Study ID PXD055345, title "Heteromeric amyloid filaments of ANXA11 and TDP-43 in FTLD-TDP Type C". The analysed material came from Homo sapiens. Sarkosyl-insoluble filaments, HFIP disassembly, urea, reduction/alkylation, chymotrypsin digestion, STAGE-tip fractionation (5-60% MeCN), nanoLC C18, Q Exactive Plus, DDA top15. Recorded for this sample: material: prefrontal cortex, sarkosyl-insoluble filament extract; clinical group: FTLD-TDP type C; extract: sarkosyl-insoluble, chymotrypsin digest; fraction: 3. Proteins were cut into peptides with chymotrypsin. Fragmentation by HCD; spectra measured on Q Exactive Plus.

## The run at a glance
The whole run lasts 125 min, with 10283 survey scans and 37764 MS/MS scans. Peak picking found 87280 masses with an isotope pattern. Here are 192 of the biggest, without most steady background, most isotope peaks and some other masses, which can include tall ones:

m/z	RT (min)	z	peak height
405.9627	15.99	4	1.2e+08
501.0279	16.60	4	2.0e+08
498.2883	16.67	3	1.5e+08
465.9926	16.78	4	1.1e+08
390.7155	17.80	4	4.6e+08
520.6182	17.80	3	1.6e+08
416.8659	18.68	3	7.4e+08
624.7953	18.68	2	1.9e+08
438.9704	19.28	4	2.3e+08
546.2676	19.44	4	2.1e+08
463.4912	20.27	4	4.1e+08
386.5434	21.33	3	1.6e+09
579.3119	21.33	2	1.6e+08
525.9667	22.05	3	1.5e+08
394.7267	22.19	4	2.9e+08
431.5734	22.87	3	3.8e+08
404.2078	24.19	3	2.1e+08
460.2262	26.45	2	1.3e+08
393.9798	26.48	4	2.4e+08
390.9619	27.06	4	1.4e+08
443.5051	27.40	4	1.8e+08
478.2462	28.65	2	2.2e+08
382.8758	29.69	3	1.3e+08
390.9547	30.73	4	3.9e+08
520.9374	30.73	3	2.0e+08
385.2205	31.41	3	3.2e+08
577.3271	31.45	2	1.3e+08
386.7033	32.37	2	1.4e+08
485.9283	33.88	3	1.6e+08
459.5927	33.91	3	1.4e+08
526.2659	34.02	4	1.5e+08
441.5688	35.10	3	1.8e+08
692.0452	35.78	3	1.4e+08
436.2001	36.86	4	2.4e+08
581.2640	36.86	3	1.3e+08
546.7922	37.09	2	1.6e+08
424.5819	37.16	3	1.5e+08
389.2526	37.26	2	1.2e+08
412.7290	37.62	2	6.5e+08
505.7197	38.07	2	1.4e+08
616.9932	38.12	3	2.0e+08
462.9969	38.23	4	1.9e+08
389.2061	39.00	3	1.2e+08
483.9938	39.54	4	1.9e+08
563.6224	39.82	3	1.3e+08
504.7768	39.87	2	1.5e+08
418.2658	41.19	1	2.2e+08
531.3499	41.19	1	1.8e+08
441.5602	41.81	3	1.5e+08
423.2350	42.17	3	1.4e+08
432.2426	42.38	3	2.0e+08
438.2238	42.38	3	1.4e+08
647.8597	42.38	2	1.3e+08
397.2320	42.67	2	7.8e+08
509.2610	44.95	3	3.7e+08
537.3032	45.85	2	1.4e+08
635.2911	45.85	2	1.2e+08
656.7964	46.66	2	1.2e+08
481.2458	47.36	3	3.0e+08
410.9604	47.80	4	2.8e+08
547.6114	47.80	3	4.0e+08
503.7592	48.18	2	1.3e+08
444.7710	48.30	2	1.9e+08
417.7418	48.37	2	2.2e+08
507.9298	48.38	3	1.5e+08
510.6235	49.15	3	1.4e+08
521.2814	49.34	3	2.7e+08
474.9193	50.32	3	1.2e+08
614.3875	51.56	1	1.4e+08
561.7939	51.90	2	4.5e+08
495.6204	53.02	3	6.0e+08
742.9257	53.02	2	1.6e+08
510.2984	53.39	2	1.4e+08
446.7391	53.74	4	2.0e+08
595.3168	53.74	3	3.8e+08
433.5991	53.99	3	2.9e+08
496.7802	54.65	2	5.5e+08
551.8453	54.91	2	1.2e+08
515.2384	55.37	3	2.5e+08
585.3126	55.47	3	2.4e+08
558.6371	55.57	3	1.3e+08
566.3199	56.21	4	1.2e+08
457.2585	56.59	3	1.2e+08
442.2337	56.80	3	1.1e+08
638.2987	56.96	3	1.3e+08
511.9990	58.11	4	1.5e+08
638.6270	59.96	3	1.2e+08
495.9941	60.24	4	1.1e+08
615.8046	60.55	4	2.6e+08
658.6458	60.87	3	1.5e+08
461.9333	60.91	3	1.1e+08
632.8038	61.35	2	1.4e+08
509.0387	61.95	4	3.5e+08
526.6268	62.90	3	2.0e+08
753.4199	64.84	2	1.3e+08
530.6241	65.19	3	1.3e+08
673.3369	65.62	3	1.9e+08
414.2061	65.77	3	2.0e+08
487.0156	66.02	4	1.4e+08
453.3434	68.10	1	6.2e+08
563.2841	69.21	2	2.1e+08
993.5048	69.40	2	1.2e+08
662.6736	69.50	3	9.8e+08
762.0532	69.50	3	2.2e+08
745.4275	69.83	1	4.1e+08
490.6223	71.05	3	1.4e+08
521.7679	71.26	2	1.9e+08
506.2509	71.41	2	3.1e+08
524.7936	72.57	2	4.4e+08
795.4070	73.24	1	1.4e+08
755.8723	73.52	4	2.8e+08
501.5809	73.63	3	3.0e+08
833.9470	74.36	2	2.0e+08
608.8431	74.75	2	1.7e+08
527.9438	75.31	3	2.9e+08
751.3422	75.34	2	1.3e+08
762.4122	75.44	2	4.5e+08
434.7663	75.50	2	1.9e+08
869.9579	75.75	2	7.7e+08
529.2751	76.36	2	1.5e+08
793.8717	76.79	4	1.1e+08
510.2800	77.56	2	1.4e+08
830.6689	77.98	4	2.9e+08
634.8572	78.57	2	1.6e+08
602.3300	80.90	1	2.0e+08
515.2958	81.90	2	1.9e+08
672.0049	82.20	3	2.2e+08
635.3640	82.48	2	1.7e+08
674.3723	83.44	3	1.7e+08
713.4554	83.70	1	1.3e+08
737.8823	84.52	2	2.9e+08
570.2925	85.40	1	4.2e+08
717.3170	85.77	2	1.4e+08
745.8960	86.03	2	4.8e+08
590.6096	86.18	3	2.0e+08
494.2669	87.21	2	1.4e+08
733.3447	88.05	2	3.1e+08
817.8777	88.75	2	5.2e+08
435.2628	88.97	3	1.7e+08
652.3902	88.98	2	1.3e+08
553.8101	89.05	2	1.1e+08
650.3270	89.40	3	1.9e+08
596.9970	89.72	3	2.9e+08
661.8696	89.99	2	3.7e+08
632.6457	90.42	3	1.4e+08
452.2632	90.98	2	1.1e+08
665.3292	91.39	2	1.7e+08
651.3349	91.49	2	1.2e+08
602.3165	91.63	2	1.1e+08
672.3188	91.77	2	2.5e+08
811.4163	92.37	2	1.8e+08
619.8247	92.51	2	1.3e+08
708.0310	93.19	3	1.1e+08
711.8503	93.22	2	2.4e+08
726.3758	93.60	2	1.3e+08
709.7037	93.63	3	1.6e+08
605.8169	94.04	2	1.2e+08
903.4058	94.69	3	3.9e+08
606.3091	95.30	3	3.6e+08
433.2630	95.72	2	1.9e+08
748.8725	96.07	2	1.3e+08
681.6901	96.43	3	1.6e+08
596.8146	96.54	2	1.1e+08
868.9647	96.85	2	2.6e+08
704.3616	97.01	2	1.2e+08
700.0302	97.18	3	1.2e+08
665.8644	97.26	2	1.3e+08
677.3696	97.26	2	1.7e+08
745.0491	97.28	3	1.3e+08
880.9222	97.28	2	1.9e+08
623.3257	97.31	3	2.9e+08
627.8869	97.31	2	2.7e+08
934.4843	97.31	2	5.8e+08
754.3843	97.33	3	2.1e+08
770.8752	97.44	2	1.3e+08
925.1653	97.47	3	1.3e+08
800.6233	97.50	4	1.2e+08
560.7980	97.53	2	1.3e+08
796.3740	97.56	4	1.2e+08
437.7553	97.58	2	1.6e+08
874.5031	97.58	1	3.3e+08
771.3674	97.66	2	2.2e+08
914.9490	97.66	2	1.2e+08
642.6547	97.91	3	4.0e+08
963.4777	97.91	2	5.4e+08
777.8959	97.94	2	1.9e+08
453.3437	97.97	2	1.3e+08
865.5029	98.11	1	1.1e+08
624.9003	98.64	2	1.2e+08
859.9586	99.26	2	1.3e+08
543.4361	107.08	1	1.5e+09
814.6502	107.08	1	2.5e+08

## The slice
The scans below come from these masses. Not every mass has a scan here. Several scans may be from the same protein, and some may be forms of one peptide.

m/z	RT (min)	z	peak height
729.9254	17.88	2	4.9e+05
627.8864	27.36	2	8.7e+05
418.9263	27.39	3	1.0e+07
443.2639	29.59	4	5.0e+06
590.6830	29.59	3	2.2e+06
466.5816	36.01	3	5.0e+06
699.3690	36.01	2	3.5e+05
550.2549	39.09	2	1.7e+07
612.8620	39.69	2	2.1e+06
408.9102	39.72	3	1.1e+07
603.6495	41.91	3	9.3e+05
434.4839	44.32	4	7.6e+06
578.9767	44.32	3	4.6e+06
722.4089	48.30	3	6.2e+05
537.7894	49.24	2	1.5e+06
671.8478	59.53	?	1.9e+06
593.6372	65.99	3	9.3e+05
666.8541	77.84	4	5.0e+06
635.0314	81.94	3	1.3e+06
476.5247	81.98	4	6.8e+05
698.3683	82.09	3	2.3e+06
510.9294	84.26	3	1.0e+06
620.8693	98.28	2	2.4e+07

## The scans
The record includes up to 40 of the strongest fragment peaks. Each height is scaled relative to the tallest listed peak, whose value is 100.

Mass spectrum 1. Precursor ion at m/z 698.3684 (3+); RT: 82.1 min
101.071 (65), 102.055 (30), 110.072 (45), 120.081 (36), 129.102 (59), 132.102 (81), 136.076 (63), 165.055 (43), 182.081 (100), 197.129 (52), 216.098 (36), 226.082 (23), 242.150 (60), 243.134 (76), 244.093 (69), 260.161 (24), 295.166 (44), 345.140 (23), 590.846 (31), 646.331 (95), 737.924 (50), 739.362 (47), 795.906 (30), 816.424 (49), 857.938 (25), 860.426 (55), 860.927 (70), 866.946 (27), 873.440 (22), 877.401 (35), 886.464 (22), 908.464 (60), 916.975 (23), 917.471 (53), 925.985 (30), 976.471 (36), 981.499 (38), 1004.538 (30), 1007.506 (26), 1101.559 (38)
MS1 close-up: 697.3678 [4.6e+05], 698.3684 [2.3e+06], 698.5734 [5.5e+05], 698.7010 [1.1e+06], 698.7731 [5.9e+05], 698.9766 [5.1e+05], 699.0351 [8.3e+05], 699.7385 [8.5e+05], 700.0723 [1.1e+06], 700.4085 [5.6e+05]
Best hit: NETFQKEVIGSRLETTQL [0.99]
From: Epimerase family protein SDR39U1 (SDR39U1, Q9NRG7)
Peak annotations:
101.071 65 imm Q
102.055 30 imm E
110.072 45 ?
120.081 36 imm F
129.102 59 ?
132.102 81 y1
136.076 63 ?
165.055 43 ?
182.081 100 ?
197.129 52 ?
216.098 36 a2
226.082 23 b2-H2O
242.150 60 y2-H2O
243.134 76 y2-NH3
244.093 69 b2
260.161 24 y2
295.166 44 ?
345.140 23 b3
590.846 31 ?
646.331 95 ?
737.924 50 ?
739.362 47 ?
795.906 30 ?
816.424 49 b14++
857.938 25 b15-H2O++
860.426 55 ?
860.927 70 ?
866.946 27 b15++
873.440 22 ?
877.401 35 b7
886.464 22 ?
908.464 60 b16-H2O++
916.975 23 ?
917.471 53 b16++
925.985 30 ?
976.471 36 b8
981.499 38 b17++
1004.538 30 y9
1007.506 26 ?
1101.559 38 ?

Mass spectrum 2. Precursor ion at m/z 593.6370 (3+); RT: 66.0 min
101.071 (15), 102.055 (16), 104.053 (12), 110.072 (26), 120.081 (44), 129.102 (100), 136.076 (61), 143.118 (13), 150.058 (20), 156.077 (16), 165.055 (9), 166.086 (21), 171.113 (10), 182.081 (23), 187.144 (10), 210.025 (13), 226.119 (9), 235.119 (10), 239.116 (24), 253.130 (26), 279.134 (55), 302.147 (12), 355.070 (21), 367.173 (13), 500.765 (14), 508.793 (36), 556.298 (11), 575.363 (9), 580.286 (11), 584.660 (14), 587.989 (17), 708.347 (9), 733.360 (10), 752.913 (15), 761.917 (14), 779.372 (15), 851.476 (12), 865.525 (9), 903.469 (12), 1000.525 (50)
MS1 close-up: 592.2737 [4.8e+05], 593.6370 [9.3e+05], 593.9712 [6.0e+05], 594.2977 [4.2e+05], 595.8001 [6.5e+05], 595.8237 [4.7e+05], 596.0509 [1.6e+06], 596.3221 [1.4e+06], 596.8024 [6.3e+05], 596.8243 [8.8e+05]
Best hit: SGHGLQQAPGIGRAVAEM [0.90]
From: FAD-dependent oxidoreductase domain-containing protein 1 (FOXRED1, Q96CU9)
Peak annotations:
101.071 15 imm Q
102.055 16 imm E
104.053 12 imm M
110.072 26 imm H
120.081 44 ?
129.102 100 ?
136.076 61 ?
143.118 13 ?
150.058 20 y1
156.077 16 ?
165.055 9 ?
166.086 21 ?
171.113 10 ?
182.081 23 ?
187.144 10 ?
210.025 13 ?
226.119 9 internal-APG
235.119 10 ?
239.116 24 ?
253.130 26 ?
279.134 55 ?
302.147 12 ?
355.070 21 ?
367.173 13 ?
500.765 14 y10++
508.793 36 ?
556.298 11 ?
575.363 9 ?
580.286 11 b6
584.660 14 ?
587.989 17 ?
708.347 9 b7
733.360 10 y7
752.913 15 ?
761.917 14 ?
779.372 15 b8
851.476 12 ?
865.525 9 ?
903.469 12 y9
1000.525 50 y10

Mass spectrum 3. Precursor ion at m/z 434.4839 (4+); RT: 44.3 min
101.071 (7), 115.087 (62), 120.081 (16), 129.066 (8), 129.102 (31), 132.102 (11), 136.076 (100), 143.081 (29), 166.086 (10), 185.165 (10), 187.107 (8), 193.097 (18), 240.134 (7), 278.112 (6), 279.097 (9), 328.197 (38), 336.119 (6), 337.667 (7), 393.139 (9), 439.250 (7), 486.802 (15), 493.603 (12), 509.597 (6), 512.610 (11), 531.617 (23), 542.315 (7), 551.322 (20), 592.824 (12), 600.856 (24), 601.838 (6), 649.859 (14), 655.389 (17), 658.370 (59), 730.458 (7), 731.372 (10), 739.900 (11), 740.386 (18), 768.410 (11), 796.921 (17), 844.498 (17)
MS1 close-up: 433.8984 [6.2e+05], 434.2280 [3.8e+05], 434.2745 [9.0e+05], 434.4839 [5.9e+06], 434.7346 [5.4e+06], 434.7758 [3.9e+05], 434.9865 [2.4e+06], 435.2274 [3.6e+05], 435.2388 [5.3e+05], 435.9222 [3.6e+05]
Best hit: AAGGYDVEKNNSRIKL [0.99]
From: Histone H1.5 (H1-5, P16401)
Peak annotations:
101.071 7 internal-AG-CO
115.087 62 a2
120.081 16 ?
129.066 8 internal-AG
129.102 31 ?
132.102 11 y1
136.076 100 imm Y
143.081 29 b2
166.086 10 ?
185.165 10 ?
187.107 8 ?
193.097 18 ?
240.134 7 ?
278.112 6 internal-GGY
279.097 9 internal-YD
328.197 38 ?
336.119 6 internal-GYD
337.667 7 ?
393.139 9 internal-GGYD
439.250 7 y11+++
486.802 15 y8++
493.603 12 y12+++
509.597 6 ?
512.610 11 y13+++
531.617 23 y14+++
542.315 7 y9-H2O++
551.322 20 y9++
592.824 12 ?
600.856 24 y10++
601.838 6 ?
649.859 14 y11-NH3++
655.389 17 ?
658.370 59 y11++
730.458 7 y6
731.372 10 ?
739.900 11 y12++
740.386 18 ?
768.410 11 y13++
796.921 17 y14++
844.498 17 y7

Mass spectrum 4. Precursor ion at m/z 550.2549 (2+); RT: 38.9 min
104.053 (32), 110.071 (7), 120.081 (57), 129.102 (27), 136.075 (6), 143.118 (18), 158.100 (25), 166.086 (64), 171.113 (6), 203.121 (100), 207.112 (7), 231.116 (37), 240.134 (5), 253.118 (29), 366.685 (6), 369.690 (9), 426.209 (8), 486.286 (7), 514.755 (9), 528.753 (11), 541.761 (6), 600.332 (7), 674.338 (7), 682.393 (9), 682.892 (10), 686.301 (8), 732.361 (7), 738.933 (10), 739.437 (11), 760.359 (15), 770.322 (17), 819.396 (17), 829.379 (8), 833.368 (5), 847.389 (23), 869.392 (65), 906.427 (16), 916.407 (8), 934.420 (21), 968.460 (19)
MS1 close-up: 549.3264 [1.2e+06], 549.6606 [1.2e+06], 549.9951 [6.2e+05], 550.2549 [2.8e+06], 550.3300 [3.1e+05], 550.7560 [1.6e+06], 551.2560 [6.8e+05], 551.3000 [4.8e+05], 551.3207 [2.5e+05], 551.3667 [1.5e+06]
Best hit: MVVRNC[Carbamidomethyl]SSF [0.99]
From: Large ribosomal subunit protein eL28 (RPL28, P46779)
Peak annotations:
104.053 32 imm M
110.071 7 ?
120.081 57 imm F
129.102 27 ?
136.075 6 ?
143.118 18 ?
158.100 25 ?
166.086 64 y1
171.113 6 ?
203.121 100 a2
207.112 7 ?
231.116 37 b2
240.134 5 ?
253.118 29 y2
366.685 6 ?
369.690 9 ?
426.209 8 ?
486.286 7 b4
514.755 9 ?
528.753 11 ?
541.761 6 ?
600.332 7 b5
674.338 7 ?
682.393 9 ?
682.892 10 ?
686.301 8 ?
732.361 7 a6
738.933 10 ?
739.437 11 ?
760.359 15 b6
770.322 17 y6
819.396 17 a7
829.379 8 b7-H2O
833.368 5 ?
847.389 23 b7
869.392 65 y7
906.427 16 a8
916.407 8 b8-H2O
934.420 21 b8
968.460 19 y8

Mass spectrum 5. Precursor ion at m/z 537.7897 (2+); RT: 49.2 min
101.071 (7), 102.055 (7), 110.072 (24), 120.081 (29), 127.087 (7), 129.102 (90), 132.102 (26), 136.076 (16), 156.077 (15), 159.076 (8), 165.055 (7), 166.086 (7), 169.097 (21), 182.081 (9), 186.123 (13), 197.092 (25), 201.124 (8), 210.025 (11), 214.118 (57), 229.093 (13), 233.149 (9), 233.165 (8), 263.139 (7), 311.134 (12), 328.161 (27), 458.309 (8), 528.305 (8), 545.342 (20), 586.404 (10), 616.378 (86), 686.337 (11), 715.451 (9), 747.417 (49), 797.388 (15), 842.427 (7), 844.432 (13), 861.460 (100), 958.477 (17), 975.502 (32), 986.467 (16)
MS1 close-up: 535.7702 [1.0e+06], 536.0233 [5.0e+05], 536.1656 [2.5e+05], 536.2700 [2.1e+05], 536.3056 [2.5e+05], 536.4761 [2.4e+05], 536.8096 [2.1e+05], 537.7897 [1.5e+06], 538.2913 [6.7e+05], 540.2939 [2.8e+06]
Best hit: VNNMARVGTL [0.99]
From: Ceramide synthase 6 (CERS6, Q6ZMG9)
Peak annotations:
101.071 7 ?
102.055 7 ?
110.072 24 ?
120.081 29 ?
127.087 7 ?
129.102 90 ?
132.102 26 y1
136.076 16 ?
156.077 15 ?
159.076 8 internal-GT
165.055 7 ?
166.086 7 ?
169.097 21 ?
182.081 9 ?
186.123 13 a2
197.092 25 b2-NH3
201.124 8 ?
210.025 11 ?
214.118 57 b2
229.093 13 internal-NN
233.149 9 y2
233.165 8 ?
263.139 7 ?
311.134 12 b3-NH3
328.161 27 b3
458.309 8 ?
528.305 8 ?
545.342 20 y5
586.404 10 ?
616.378 86 y6
686.337 11 b6
715.451 9 ?
747.417 49 y7
797.388 15 ?
842.427 7 b8
844.432 13 y8-NH3
861.460 100 y8
958.477 17 y9-NH3
975.502 32 y9
986.467 16 ?

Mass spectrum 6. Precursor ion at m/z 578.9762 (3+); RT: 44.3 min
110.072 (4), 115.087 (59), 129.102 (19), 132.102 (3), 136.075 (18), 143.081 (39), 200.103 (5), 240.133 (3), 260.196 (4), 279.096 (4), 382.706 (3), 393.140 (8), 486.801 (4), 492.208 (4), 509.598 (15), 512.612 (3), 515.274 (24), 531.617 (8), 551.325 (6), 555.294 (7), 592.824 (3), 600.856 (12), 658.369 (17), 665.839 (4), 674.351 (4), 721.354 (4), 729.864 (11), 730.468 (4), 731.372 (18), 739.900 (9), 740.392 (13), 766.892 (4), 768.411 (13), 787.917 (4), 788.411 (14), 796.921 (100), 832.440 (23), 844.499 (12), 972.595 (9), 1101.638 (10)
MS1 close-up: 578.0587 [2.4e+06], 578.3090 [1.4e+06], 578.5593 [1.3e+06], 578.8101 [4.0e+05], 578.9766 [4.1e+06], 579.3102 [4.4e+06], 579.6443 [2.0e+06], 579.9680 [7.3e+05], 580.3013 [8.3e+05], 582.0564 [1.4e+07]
Same neutral mass as scan 3, in a different charge state and at about the same time. Shared peaks include scan 3's y9++, y10++, y11++, y12++, y13++, y13+++, y14++ and y14+++.
Best hit: AAGGYDVEKNNSRIKL [0.99]
From: Histone H1.5 (H1-5, P16401)
Peak annotations:
110.072 4 ?
115.087 59 a2
129.102 19 ?
132.102 3 y1
136.075 18 imm Y
143.081 39 b2
200.103 5 b3
240.133 3 ?
260.196 4 y2
279.096 4 internal-YD
382.706 3 ?
393.140 8 internal-GGYD
486.801 4 y8++
492.208 4 ?
509.598 15 ?
512.612 3 y13+++
515.274 24 ?
531.617 8 y14+++
551.325 6 y9++
555.294 7 y15+++
592.824 3 ?
600.856 12 y10++
658.369 17 y11++
665.839 4 ?
674.351 4 ?
721.354 4 ?
729.864 11 ?
730.468 4 ?
731.372 18 ?
739.900 9 y12++
740.392 13 ?
766.892 4 ?
768.411 13 y13++
787.917 4 y14-H2O++
788.411 14 y14-NH3++
796.921 100 y14++
832.440 23 y15++
844.499 12 y7
972.595 9 y8
1101.638 10 y9

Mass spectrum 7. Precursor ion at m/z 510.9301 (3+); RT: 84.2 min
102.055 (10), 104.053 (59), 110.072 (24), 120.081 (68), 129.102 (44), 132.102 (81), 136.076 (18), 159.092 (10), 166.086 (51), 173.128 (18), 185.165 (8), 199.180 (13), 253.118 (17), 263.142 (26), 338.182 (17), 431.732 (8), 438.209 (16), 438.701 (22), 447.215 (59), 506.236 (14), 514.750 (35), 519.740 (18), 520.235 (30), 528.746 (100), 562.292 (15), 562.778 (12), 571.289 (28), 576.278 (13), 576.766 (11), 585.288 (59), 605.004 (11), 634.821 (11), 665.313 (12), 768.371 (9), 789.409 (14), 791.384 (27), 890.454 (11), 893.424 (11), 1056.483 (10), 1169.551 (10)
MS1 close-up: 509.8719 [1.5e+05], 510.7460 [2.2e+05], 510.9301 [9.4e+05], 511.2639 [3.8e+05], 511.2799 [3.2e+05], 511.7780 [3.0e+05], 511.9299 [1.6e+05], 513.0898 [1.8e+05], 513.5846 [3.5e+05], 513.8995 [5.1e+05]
Best hit: QIQRHDDYLVML [0.90]
From: RNA transcription, translation and transport factor protein (RTRAF, Q9Y224)
Peak annotations:
102.055 10 ?
104.053 59 imm M
110.072 24 imm H
120.081 68 ?
129.102 44 ?
132.102 81 y1
136.076 18 imm Y
159.092 10 ?
166.086 51 ?
173.128 18 ?
185.165 8 ?
199.180 13 ?
253.118 17 ?
263.142 26 y2
338.182 17 ?
431.732 8 ?
438.209 16 b7-H2O++
438.701 22 b7-NH3++
447.215 59 b7++
506.236 14 ?
514.750 35 ?
519.740 18 b8-H2O++
520.235 30 b8-NH3++
528.746 100 b8++
562.292 15 ?
562.778 12 ?
571.289 28 ?
576.278 13 b9-H2O++
576.766 11 ?
585.288 59 b9++
605.004 11 ?
634.821 11 b10++
665.313 12 ?
768.371 9 ?
789.409 14 ?
791.384 27 ?
890.454 11 ?
893.424 11 b7
1056.483 10 b8
1169.551 10 ?

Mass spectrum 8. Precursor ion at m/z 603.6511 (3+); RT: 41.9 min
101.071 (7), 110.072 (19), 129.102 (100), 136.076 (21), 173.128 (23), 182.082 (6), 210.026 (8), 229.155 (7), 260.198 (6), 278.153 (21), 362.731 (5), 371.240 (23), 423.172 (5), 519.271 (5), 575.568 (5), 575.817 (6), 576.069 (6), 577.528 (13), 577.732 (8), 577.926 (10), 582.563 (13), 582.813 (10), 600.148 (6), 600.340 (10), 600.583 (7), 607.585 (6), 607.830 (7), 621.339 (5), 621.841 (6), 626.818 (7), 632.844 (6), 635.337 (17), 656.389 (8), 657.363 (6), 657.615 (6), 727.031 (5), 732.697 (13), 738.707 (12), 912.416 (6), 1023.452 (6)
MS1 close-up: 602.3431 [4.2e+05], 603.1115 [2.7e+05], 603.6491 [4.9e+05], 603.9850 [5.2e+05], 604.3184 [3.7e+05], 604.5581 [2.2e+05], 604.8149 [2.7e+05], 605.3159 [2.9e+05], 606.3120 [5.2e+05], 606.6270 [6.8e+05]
Best hit: RVKGTNIQENEYVKM [0.90]
From: Protein pelota homolog (PELO, Q9BRX2)
Peak annotations:
101.071 7 imm Q
110.072 19 ?
129.102 100 ?
136.076 21 imm Y
173.128 23 ?
182.082 6 ?
210.026 8 ?
229.155 7 ?
260.198 6 ?
278.153 21 y2
362.731 5 ?
371.240 23 ?
423.172 5 ?
519.271 5 ?
575.568 5 ?
575.817 6 ?
576.069 6 ?
577.528 13 ?
577.732 8 ?
577.926 10 ?
582.563 13 ?
582.813 10 ?
600.148 6 ?
600.340 10 ?
600.583 7 ?
607.585 6 ?
607.830 7 ?
621.339 5 ?
621.841 6 ?
626.818 7 b11-NH3++
632.844 6 ?
635.337 17 b11++
656.389 8 b6
657.363 6 ?
657.615 6 ?
727.031 5 ?
732.697 13 ?
738.707 12 ?
912.416 6 y7
1023.452 6 y8-NH3

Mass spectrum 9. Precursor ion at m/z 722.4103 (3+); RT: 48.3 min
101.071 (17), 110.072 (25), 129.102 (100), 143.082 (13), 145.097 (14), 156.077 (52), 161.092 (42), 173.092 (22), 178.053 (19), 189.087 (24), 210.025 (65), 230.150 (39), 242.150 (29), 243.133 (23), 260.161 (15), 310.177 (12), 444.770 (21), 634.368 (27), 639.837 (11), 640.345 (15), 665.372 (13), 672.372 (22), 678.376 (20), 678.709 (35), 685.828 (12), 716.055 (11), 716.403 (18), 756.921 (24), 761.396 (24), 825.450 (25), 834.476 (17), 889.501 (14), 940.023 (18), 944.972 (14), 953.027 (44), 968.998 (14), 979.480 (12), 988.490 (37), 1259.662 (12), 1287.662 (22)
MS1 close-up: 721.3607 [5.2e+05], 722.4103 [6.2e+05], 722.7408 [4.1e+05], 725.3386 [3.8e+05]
Best hit: TAITKHPDEKRLEGLSKQL at M+1 [0.90]
From: Ceramide synthase 6 (CERS6, Q6ZMG9)
Peak annotations:
101.071 17 imm Q
110.072 25 imm H
129.102 100 ?
143.082 13 ?
145.097 14 a2
156.077 52 ?
161.092 42 ?
173.092 22 b2
178.053 19 ?
189.087 24 ?
210.025 65 ?
230.150 39 ?
242.150 29 y2-H2O
243.133 23 y2-NH3
260.161 15 y2
310.177 12 ?
444.770 21 ?
634.368 27 b6-H2O
639.837 11 ?
640.345 15 ?
665.372 13 ?
672.372 22 ?
678.376 20 ?
678.709 35 ?
685.828 12 ?
716.055 11 ?
716.403 18 precursor-NH3+++
756.921 24 y13++
761.396 24 ?
825.450 25 y14++
834.476 17 ?
889.501 14 y15++
940.023 18 y16++
944.972 14 ?
953.027 44 b17++
968.998 14 ?
979.480 12 ?
988.490 37 ?
1259.662 12 ?
1287.662 22 ?

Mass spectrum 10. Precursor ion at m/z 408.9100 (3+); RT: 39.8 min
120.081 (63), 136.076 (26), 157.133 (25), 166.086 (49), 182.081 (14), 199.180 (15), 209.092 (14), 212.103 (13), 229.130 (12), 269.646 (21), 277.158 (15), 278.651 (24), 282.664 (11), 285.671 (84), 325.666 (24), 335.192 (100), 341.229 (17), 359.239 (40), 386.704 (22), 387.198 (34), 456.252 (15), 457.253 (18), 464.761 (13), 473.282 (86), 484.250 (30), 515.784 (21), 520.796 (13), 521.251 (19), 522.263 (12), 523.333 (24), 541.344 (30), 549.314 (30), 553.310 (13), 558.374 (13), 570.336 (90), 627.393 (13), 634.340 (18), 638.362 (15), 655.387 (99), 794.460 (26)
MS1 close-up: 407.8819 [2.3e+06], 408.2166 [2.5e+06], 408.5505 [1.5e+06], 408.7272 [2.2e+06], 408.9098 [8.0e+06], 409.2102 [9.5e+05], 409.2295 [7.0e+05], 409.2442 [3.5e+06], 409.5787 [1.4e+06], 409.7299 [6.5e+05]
Best hit: AIRVTNPNARL [0.99]
From: Large ribosomal subunit protein eL32 (RPL32, P62910)
Peak annotations:
120.081 63 ?
136.076 26 ?
157.133 25 a2
166.086 49 ?
182.081 14 ?
199.180 15 ?
209.092 14 ?
212.103 13 internal-NP
229.130 12 ?
269.646 21 ?
277.158 15 y5-NH3++
278.651 24 ?
282.664 11 ?
285.671 84 y5++
325.666 24 ?
335.192 100 ?
341.229 17 b3
359.239 40 y3
386.704 22 ?
387.198 34 ?
456.252 15 y4-NH3
457.253 18 ?
464.761 13 ?
473.282 86 y4
484.250 30 ?
515.784 21 ?
520.796 13 y9++
521.251 19 ?
522.263 12 ?
523.333 24 b5-H2O
541.344 30 b5
549.314 30 ?
553.310 13 y5-NH3
558.374 13 ?
570.336 90 y5
627.393 13 a6
634.340 18 ?
638.362 15 b6-NH3
655.387 99 b6
794.460 26 ?

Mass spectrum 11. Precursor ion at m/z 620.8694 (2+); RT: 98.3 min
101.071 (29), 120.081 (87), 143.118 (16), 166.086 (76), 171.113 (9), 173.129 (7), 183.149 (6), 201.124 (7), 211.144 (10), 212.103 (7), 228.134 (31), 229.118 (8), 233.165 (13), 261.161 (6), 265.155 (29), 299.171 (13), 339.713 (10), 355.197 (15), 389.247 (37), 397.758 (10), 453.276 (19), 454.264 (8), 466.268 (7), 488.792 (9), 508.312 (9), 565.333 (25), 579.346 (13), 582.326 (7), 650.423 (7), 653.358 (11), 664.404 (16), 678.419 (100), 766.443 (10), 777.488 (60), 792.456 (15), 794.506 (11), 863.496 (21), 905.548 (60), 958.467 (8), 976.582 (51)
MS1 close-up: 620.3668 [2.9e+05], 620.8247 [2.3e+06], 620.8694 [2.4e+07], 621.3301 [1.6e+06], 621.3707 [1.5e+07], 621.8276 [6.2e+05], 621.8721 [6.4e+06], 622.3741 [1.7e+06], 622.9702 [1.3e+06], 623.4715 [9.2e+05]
Best hit: IPLPSAVVQAVF [0.99]
From: Epimerase family protein SDR39U1 (SDR39U1, Q9NRG7)
Peak annotations:
101.071 29 imm Q
120.081 87 imm F
143.118 16 internal-AV-CO
166.086 76 y1
171.113 9 internal-AV
173.129 7 ?
183.149 6 a2
201.124 7 ?
211.144 10 b2
212.103 7 ?
228.134 31 internal-VQ
229.118 8 ?
233.165 13 ?
261.161 6 ?
265.155 29 y2
299.171 13 internal-VQA
339.713 10 ?
355.197 15 internal-PSAV
389.247 37 ?
397.758 10 ?
453.276 19 ?
454.264 8 internal-PSAVV
466.268 7 internal-PLPSA
488.792 9 ?
508.312 9 b5
565.333 25 internal-PLPSAV
579.346 13 b6
582.326 7 internal-PSAVVQ
650.423 7 a7
653.358 11 ?
664.404 16 ?
678.419 100 b7
766.443 10 ?
777.488 60 b8
792.456 15 ?
794.506 11 ?
863.496 21 ?
905.548 60 b9
958.467 8 ?
976.582 51 b10

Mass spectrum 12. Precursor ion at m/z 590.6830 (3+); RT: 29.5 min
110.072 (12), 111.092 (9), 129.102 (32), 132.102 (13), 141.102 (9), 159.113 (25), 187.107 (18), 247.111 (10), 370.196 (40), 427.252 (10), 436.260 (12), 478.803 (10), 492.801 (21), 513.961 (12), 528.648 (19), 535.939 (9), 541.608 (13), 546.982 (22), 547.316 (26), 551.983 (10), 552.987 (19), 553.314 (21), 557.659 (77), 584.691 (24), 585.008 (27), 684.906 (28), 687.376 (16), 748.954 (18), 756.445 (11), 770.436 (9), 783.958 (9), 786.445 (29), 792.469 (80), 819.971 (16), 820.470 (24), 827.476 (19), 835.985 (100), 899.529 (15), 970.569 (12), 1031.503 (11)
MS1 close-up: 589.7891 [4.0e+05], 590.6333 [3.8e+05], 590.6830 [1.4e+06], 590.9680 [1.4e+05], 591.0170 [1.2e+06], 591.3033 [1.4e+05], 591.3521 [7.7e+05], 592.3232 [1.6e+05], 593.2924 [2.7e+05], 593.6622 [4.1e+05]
Best hit: VSSKNRKAIVERAAQL [0.99]
From: Large ribosomal subunit protein eL32 (RPL32, P62910)
Peak annotations:
110.072 12 ?
111.092 9 ?
129.102 32 ?
132.102 13 y1
141.102 9 ?
159.113 25 a2
187.107 18 b2
247.111 10 ?
370.196 40 ?
427.252 10 b8-H2O++
436.260 12 b8++
478.803 10 ?
492.801 21 b9++
513.961 12 ?
528.648 19 y14+++
535.939 9 ?
541.608 13 ?
546.982 22 ?
547.316 26 ?
551.983 10 ?
552.987 19 ?
553.314 21 ?
557.659 77 y15+++
584.691 24 ?
585.008 27 precursor-NH3+++
684.906 28 b12++
687.376 16 y6
748.954 18 y13++
756.445 11 ?
770.436 9 ?
783.958 9 y14-NH3++
786.445 29 y7
792.469 80 y14++
819.971 16 b15++
820.470 24 b15++ M+1
827.476 19 y15-NH3++
835.985 100 y15++
899.529 15 y8
970.569 12 y9
1031.503 11 ?

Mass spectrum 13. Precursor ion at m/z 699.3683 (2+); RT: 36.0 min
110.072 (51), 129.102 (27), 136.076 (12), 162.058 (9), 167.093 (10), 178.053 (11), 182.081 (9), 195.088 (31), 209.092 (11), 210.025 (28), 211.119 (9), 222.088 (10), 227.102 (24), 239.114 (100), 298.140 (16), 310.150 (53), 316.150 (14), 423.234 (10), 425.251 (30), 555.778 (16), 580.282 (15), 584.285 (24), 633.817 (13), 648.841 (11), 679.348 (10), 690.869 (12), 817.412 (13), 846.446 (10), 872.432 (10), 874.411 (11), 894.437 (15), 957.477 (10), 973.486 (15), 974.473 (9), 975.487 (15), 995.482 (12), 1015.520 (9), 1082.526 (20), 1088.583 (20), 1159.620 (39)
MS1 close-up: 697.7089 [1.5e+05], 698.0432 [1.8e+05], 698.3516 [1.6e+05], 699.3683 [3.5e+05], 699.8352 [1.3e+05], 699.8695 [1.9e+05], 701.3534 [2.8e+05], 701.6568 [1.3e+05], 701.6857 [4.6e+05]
Best hit: THALEANHVHGVL [0.99]
From: Epimerase family protein SDR39U1 (SDR39U1, Q9NRG7)
Peak annotations:
110.072 51 imm H
129.102 27 ?
136.076 12 ?
162.058 9 ?
167.093 10 internal-HG-CO
178.053 11 ?
182.081 9 ?
195.088 31 internal-HG
209.092 11 ?
210.025 28 ?
211.119 9 a2
222.088 10 ?
227.102 24 ?
239.114 100 b2
298.140 16 ?
310.150 53 b3
316.150 14 ?
423.234 10 b4
425.251 30 y4
555.778 16 b10++
580.282 15 ?
584.285 24 b11++
633.817 13 b12++
648.841 11 y12++
679.348 10 ?
690.869 12 ?
817.412 13 ?
846.446 10 y8
872.432 10 ?
874.411 11 b8
894.437 15 ?
957.477 10 y9-H2O
973.486 15 b9
974.473 9 ?
975.487 15 y9
995.482 12 ?
1015.520 9 ?
1082.526 20 ?
1088.583 20 y10
1159.620 39 y11

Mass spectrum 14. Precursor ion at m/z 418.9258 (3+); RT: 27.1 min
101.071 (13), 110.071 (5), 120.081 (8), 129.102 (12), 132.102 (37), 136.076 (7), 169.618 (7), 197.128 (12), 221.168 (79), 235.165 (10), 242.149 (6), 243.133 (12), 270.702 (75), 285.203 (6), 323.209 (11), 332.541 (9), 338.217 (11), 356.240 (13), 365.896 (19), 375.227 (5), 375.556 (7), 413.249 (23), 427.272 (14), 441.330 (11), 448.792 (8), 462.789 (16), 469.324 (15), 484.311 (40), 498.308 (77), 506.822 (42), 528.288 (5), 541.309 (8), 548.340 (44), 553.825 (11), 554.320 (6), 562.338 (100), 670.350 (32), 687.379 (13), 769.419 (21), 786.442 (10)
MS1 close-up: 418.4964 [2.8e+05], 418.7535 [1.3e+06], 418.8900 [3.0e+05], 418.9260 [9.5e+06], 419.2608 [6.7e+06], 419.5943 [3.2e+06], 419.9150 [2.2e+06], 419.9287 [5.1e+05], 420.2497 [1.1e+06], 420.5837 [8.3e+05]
Relative to scan 12, the neutral mass is about 515.27 Da lighter. Recurring here: scan 12's y1, y6 and y7. Moved by the same mass, divided by the ion's charge: that scan's b9++ to 235.165 (b4++ here), b12++ to 427.272 (b7++ here), b15++ to 562.338 (b10++ here).
Best hit: RKAIVERAAQL [0.99]
From: Large ribosomal subunit protein eL32 (RPL32, P62910)
Peak annotations:
101.071 13 imm Q
110.071 5 ?
120.081 8 ?
129.102 12 ?
132.102 37 y1
136.076 7 ?
169.618 7 b3-H2O++
197.128 12 ?
221.168 79 ?
235.165 10 b4++
242.149 6 y2-H2O
243.133 12 y2-NH3
270.702 75 ?
285.203 6 b2
323.209 11 ?
332.541 9 ?
338.217 11 ?
356.240 13 b3
365.896 19 ?
375.227 5 ?
375.556 7 ?
413.249 23 precursor-NH3+++
427.272 14 b7++
441.330 11 a4
448.792 8 ?
462.789 16 b8++
469.324 15 b4
484.311 40 ?
498.308 77 b9++
506.822 42 ?
528.288 5 ?
541.309 8 y5-NH3
548.340 44 ?
553.825 11 b10-NH3++
554.320 6 ?
562.338 100 b10++
670.350 32 y6-NH3
687.379 13 y6
769.419 21 y7-NH3
786.442 10 y7

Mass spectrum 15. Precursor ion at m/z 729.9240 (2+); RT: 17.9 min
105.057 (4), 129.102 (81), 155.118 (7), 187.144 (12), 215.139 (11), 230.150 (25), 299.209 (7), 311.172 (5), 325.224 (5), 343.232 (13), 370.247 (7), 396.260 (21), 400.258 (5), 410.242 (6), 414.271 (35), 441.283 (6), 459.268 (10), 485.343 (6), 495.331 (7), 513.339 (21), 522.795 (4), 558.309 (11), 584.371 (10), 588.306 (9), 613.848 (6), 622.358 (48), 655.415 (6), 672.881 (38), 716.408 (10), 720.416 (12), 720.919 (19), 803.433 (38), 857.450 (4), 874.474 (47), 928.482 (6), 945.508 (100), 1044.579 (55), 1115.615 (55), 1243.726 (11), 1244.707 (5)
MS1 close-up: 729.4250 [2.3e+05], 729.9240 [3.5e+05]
Best hit: ITKAVAASKERNGL at M+1 [0.99]
From: Histone H1.5 (H1-5, P16401)
Peak annotations:
105.057 4 ?
129.102 81 ?
155.118 7 ?
187.144 12 a2
215.139 11 b2
230.150 25 internal-TK
299.209 7 internal-KAV
311.172 5 ?
325.224 5 b3-H2O
343.232 13 b3
370.247 7 internal-KAVA
396.260 21 b4-H2O
400.258 5 internal-TKAV
410.242 6 ?
414.271 35 b4
441.283 6 ?
459.268 10 y4
485.343 6 a5
495.331 7 b5-H2O
513.339 21 b5
522.795 4 y10++
558.309 11 y11++
584.371 10 b6
588.306 9 y5
613.848 6 y12-NH3++
622.358 48 y12++
655.415 6 b7
672.881 38 y13++
716.408 10 y6
720.416 12 precursor-H2O++
720.919 19 precursor-NH3++
803.433 38 y7
857.450 4 y8-NH3
874.474 47 y8
928.482 6 y9-NH3
945.508 100 y9
1044.579 55 y10
1115.615 55 y11
1243.726 11 y12
1244.707 5 ?

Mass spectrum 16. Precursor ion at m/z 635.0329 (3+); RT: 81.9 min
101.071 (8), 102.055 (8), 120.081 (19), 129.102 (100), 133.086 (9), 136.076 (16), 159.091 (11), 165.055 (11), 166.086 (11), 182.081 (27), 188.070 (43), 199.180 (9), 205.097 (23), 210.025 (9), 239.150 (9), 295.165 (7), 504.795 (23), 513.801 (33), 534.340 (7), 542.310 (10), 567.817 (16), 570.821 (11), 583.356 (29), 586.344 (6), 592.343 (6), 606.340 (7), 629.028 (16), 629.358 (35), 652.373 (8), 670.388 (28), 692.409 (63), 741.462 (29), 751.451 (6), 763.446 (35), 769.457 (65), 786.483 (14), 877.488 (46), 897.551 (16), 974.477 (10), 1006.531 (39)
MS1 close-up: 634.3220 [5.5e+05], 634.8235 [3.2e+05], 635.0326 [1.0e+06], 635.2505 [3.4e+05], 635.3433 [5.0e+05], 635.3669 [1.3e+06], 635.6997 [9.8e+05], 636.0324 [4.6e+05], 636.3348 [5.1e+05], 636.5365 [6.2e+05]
Best hit: VRLVDSVKENAGTVRIF [0.99]
From: Protein pelota homolog (PELO, Q9BRX2)
Peak annotations:
101.071 8 ?
102.055 8 imm E
120.081 19 b2-NH3++
129.102 100 ?
133.086 9 ?
136.076 16 ?
159.091 11 ?
165.055 11 ?
166.086 11 y1
182.081 27 ?
188.070 43 ?
199.180 9 ?
205.097 23 ?
210.025 9 ?
239.150 9 b2-NH3
295.165 7 ?
504.795 23 b9-H2O++
513.801 33 b9++
534.340 7 y4
542.310 10 ?
567.817 16 y10++
570.821 11 b10++
583.356 29 b5
586.344 6 ?
592.343 6 ?
606.340 7 b11++
629.028 16 precursor-H2O+++
629.358 35 precursor-NH3+++
652.373 8 b6-H2O
670.388 28 b6
692.409 63 y6
741.462 29 a7
751.451 6 b7-H2O
763.446 35 y7
769.457 65 b7
786.483 14 ?
877.488 46 y8
897.551 16 b8
974.477 10 ?
1006.531 39 y9

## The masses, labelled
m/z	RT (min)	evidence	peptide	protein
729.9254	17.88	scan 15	ITKAVAASKERNGL at M+1	H1-5
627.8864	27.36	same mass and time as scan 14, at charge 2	RKAIVERAAQL	RPL32
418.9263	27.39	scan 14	RKAIVERAAQL	RPL32
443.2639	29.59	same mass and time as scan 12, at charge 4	VSSKNRKAIVERAAQL	RPL32
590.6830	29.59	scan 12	VSSKNRKAIVERAAQL	RPL32
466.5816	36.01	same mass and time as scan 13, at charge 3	THALEANHVHGVL	SDR39U1
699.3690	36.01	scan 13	THALEANHVHGVL	SDR39U1
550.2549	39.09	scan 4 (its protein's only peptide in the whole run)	MVVRNC[Carbamidomethyl]SSF	RPL28 (rests on one peptide)
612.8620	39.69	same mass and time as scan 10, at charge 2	AIRVTNPNARL	RPL32
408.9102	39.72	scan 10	AIRVTNPNARL	RPL32
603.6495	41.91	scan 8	RVKGTNIQENEYVKM	PELO
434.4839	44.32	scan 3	AAGGYDVEKNNSRIKL	H1-5
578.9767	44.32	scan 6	AAGGYDVEKNNSRIKL	H1-5
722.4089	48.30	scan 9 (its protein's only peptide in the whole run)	TAITKHPDEKRLEGLSKQL at M+1	CERS6 (rests on one peptide)
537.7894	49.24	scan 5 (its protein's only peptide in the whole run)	VNNMARVGTL	CERS6 (rests on one peptide)
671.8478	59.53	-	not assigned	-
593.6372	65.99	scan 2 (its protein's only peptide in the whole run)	SGHGLQQAPGIGRAVAEM	FOXRED1 (rests on one peptide)
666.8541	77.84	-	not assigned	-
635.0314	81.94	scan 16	VRLVDSVKENAGTVRIF	PELO
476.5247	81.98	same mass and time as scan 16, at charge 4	VRLVDSVKENAGTVRIF	PELO
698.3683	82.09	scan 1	NETFQKEVIGSRLETTQL	SDR39U1
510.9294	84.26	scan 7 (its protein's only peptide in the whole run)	QIQRHDDYLVML	RTRAF (rests on one peptide)
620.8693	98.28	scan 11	IPLPSAVVQAVF	SDR39U1

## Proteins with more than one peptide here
- Scans 1, 11 and 13: 3 peptides of Epimerase family protein SDR39U1 (SDR39U1, Q9NRG7). These scans cover residues 71-88, 203-215 and 242-253 of its 293 residues.
- Scans 3, 6 and 15: 2 peptides of Histone H1.5 (H1-5, P16401). These scans cover residues 47-60 and 70-85 of its 226 residues.
- Scans 5 and 9: 2 peptides of Ceramide synthase 6 (CERS6, Q6ZMG9). These scans cover residues 88-106 and 224-233 of its 384 residues.
- Scans 8 and 16: 2 peptides of Protein pelota homolog (PELO, Q9BRX2). These scans cover residues 82-96 and 330-346 of its 385 residues.
- Scans 10, 12 and 14: 3 peptides of Large ribosomal subunit protein eL32 (RPL32, P62910). These scans cover residues 103-129 of its 135 residues.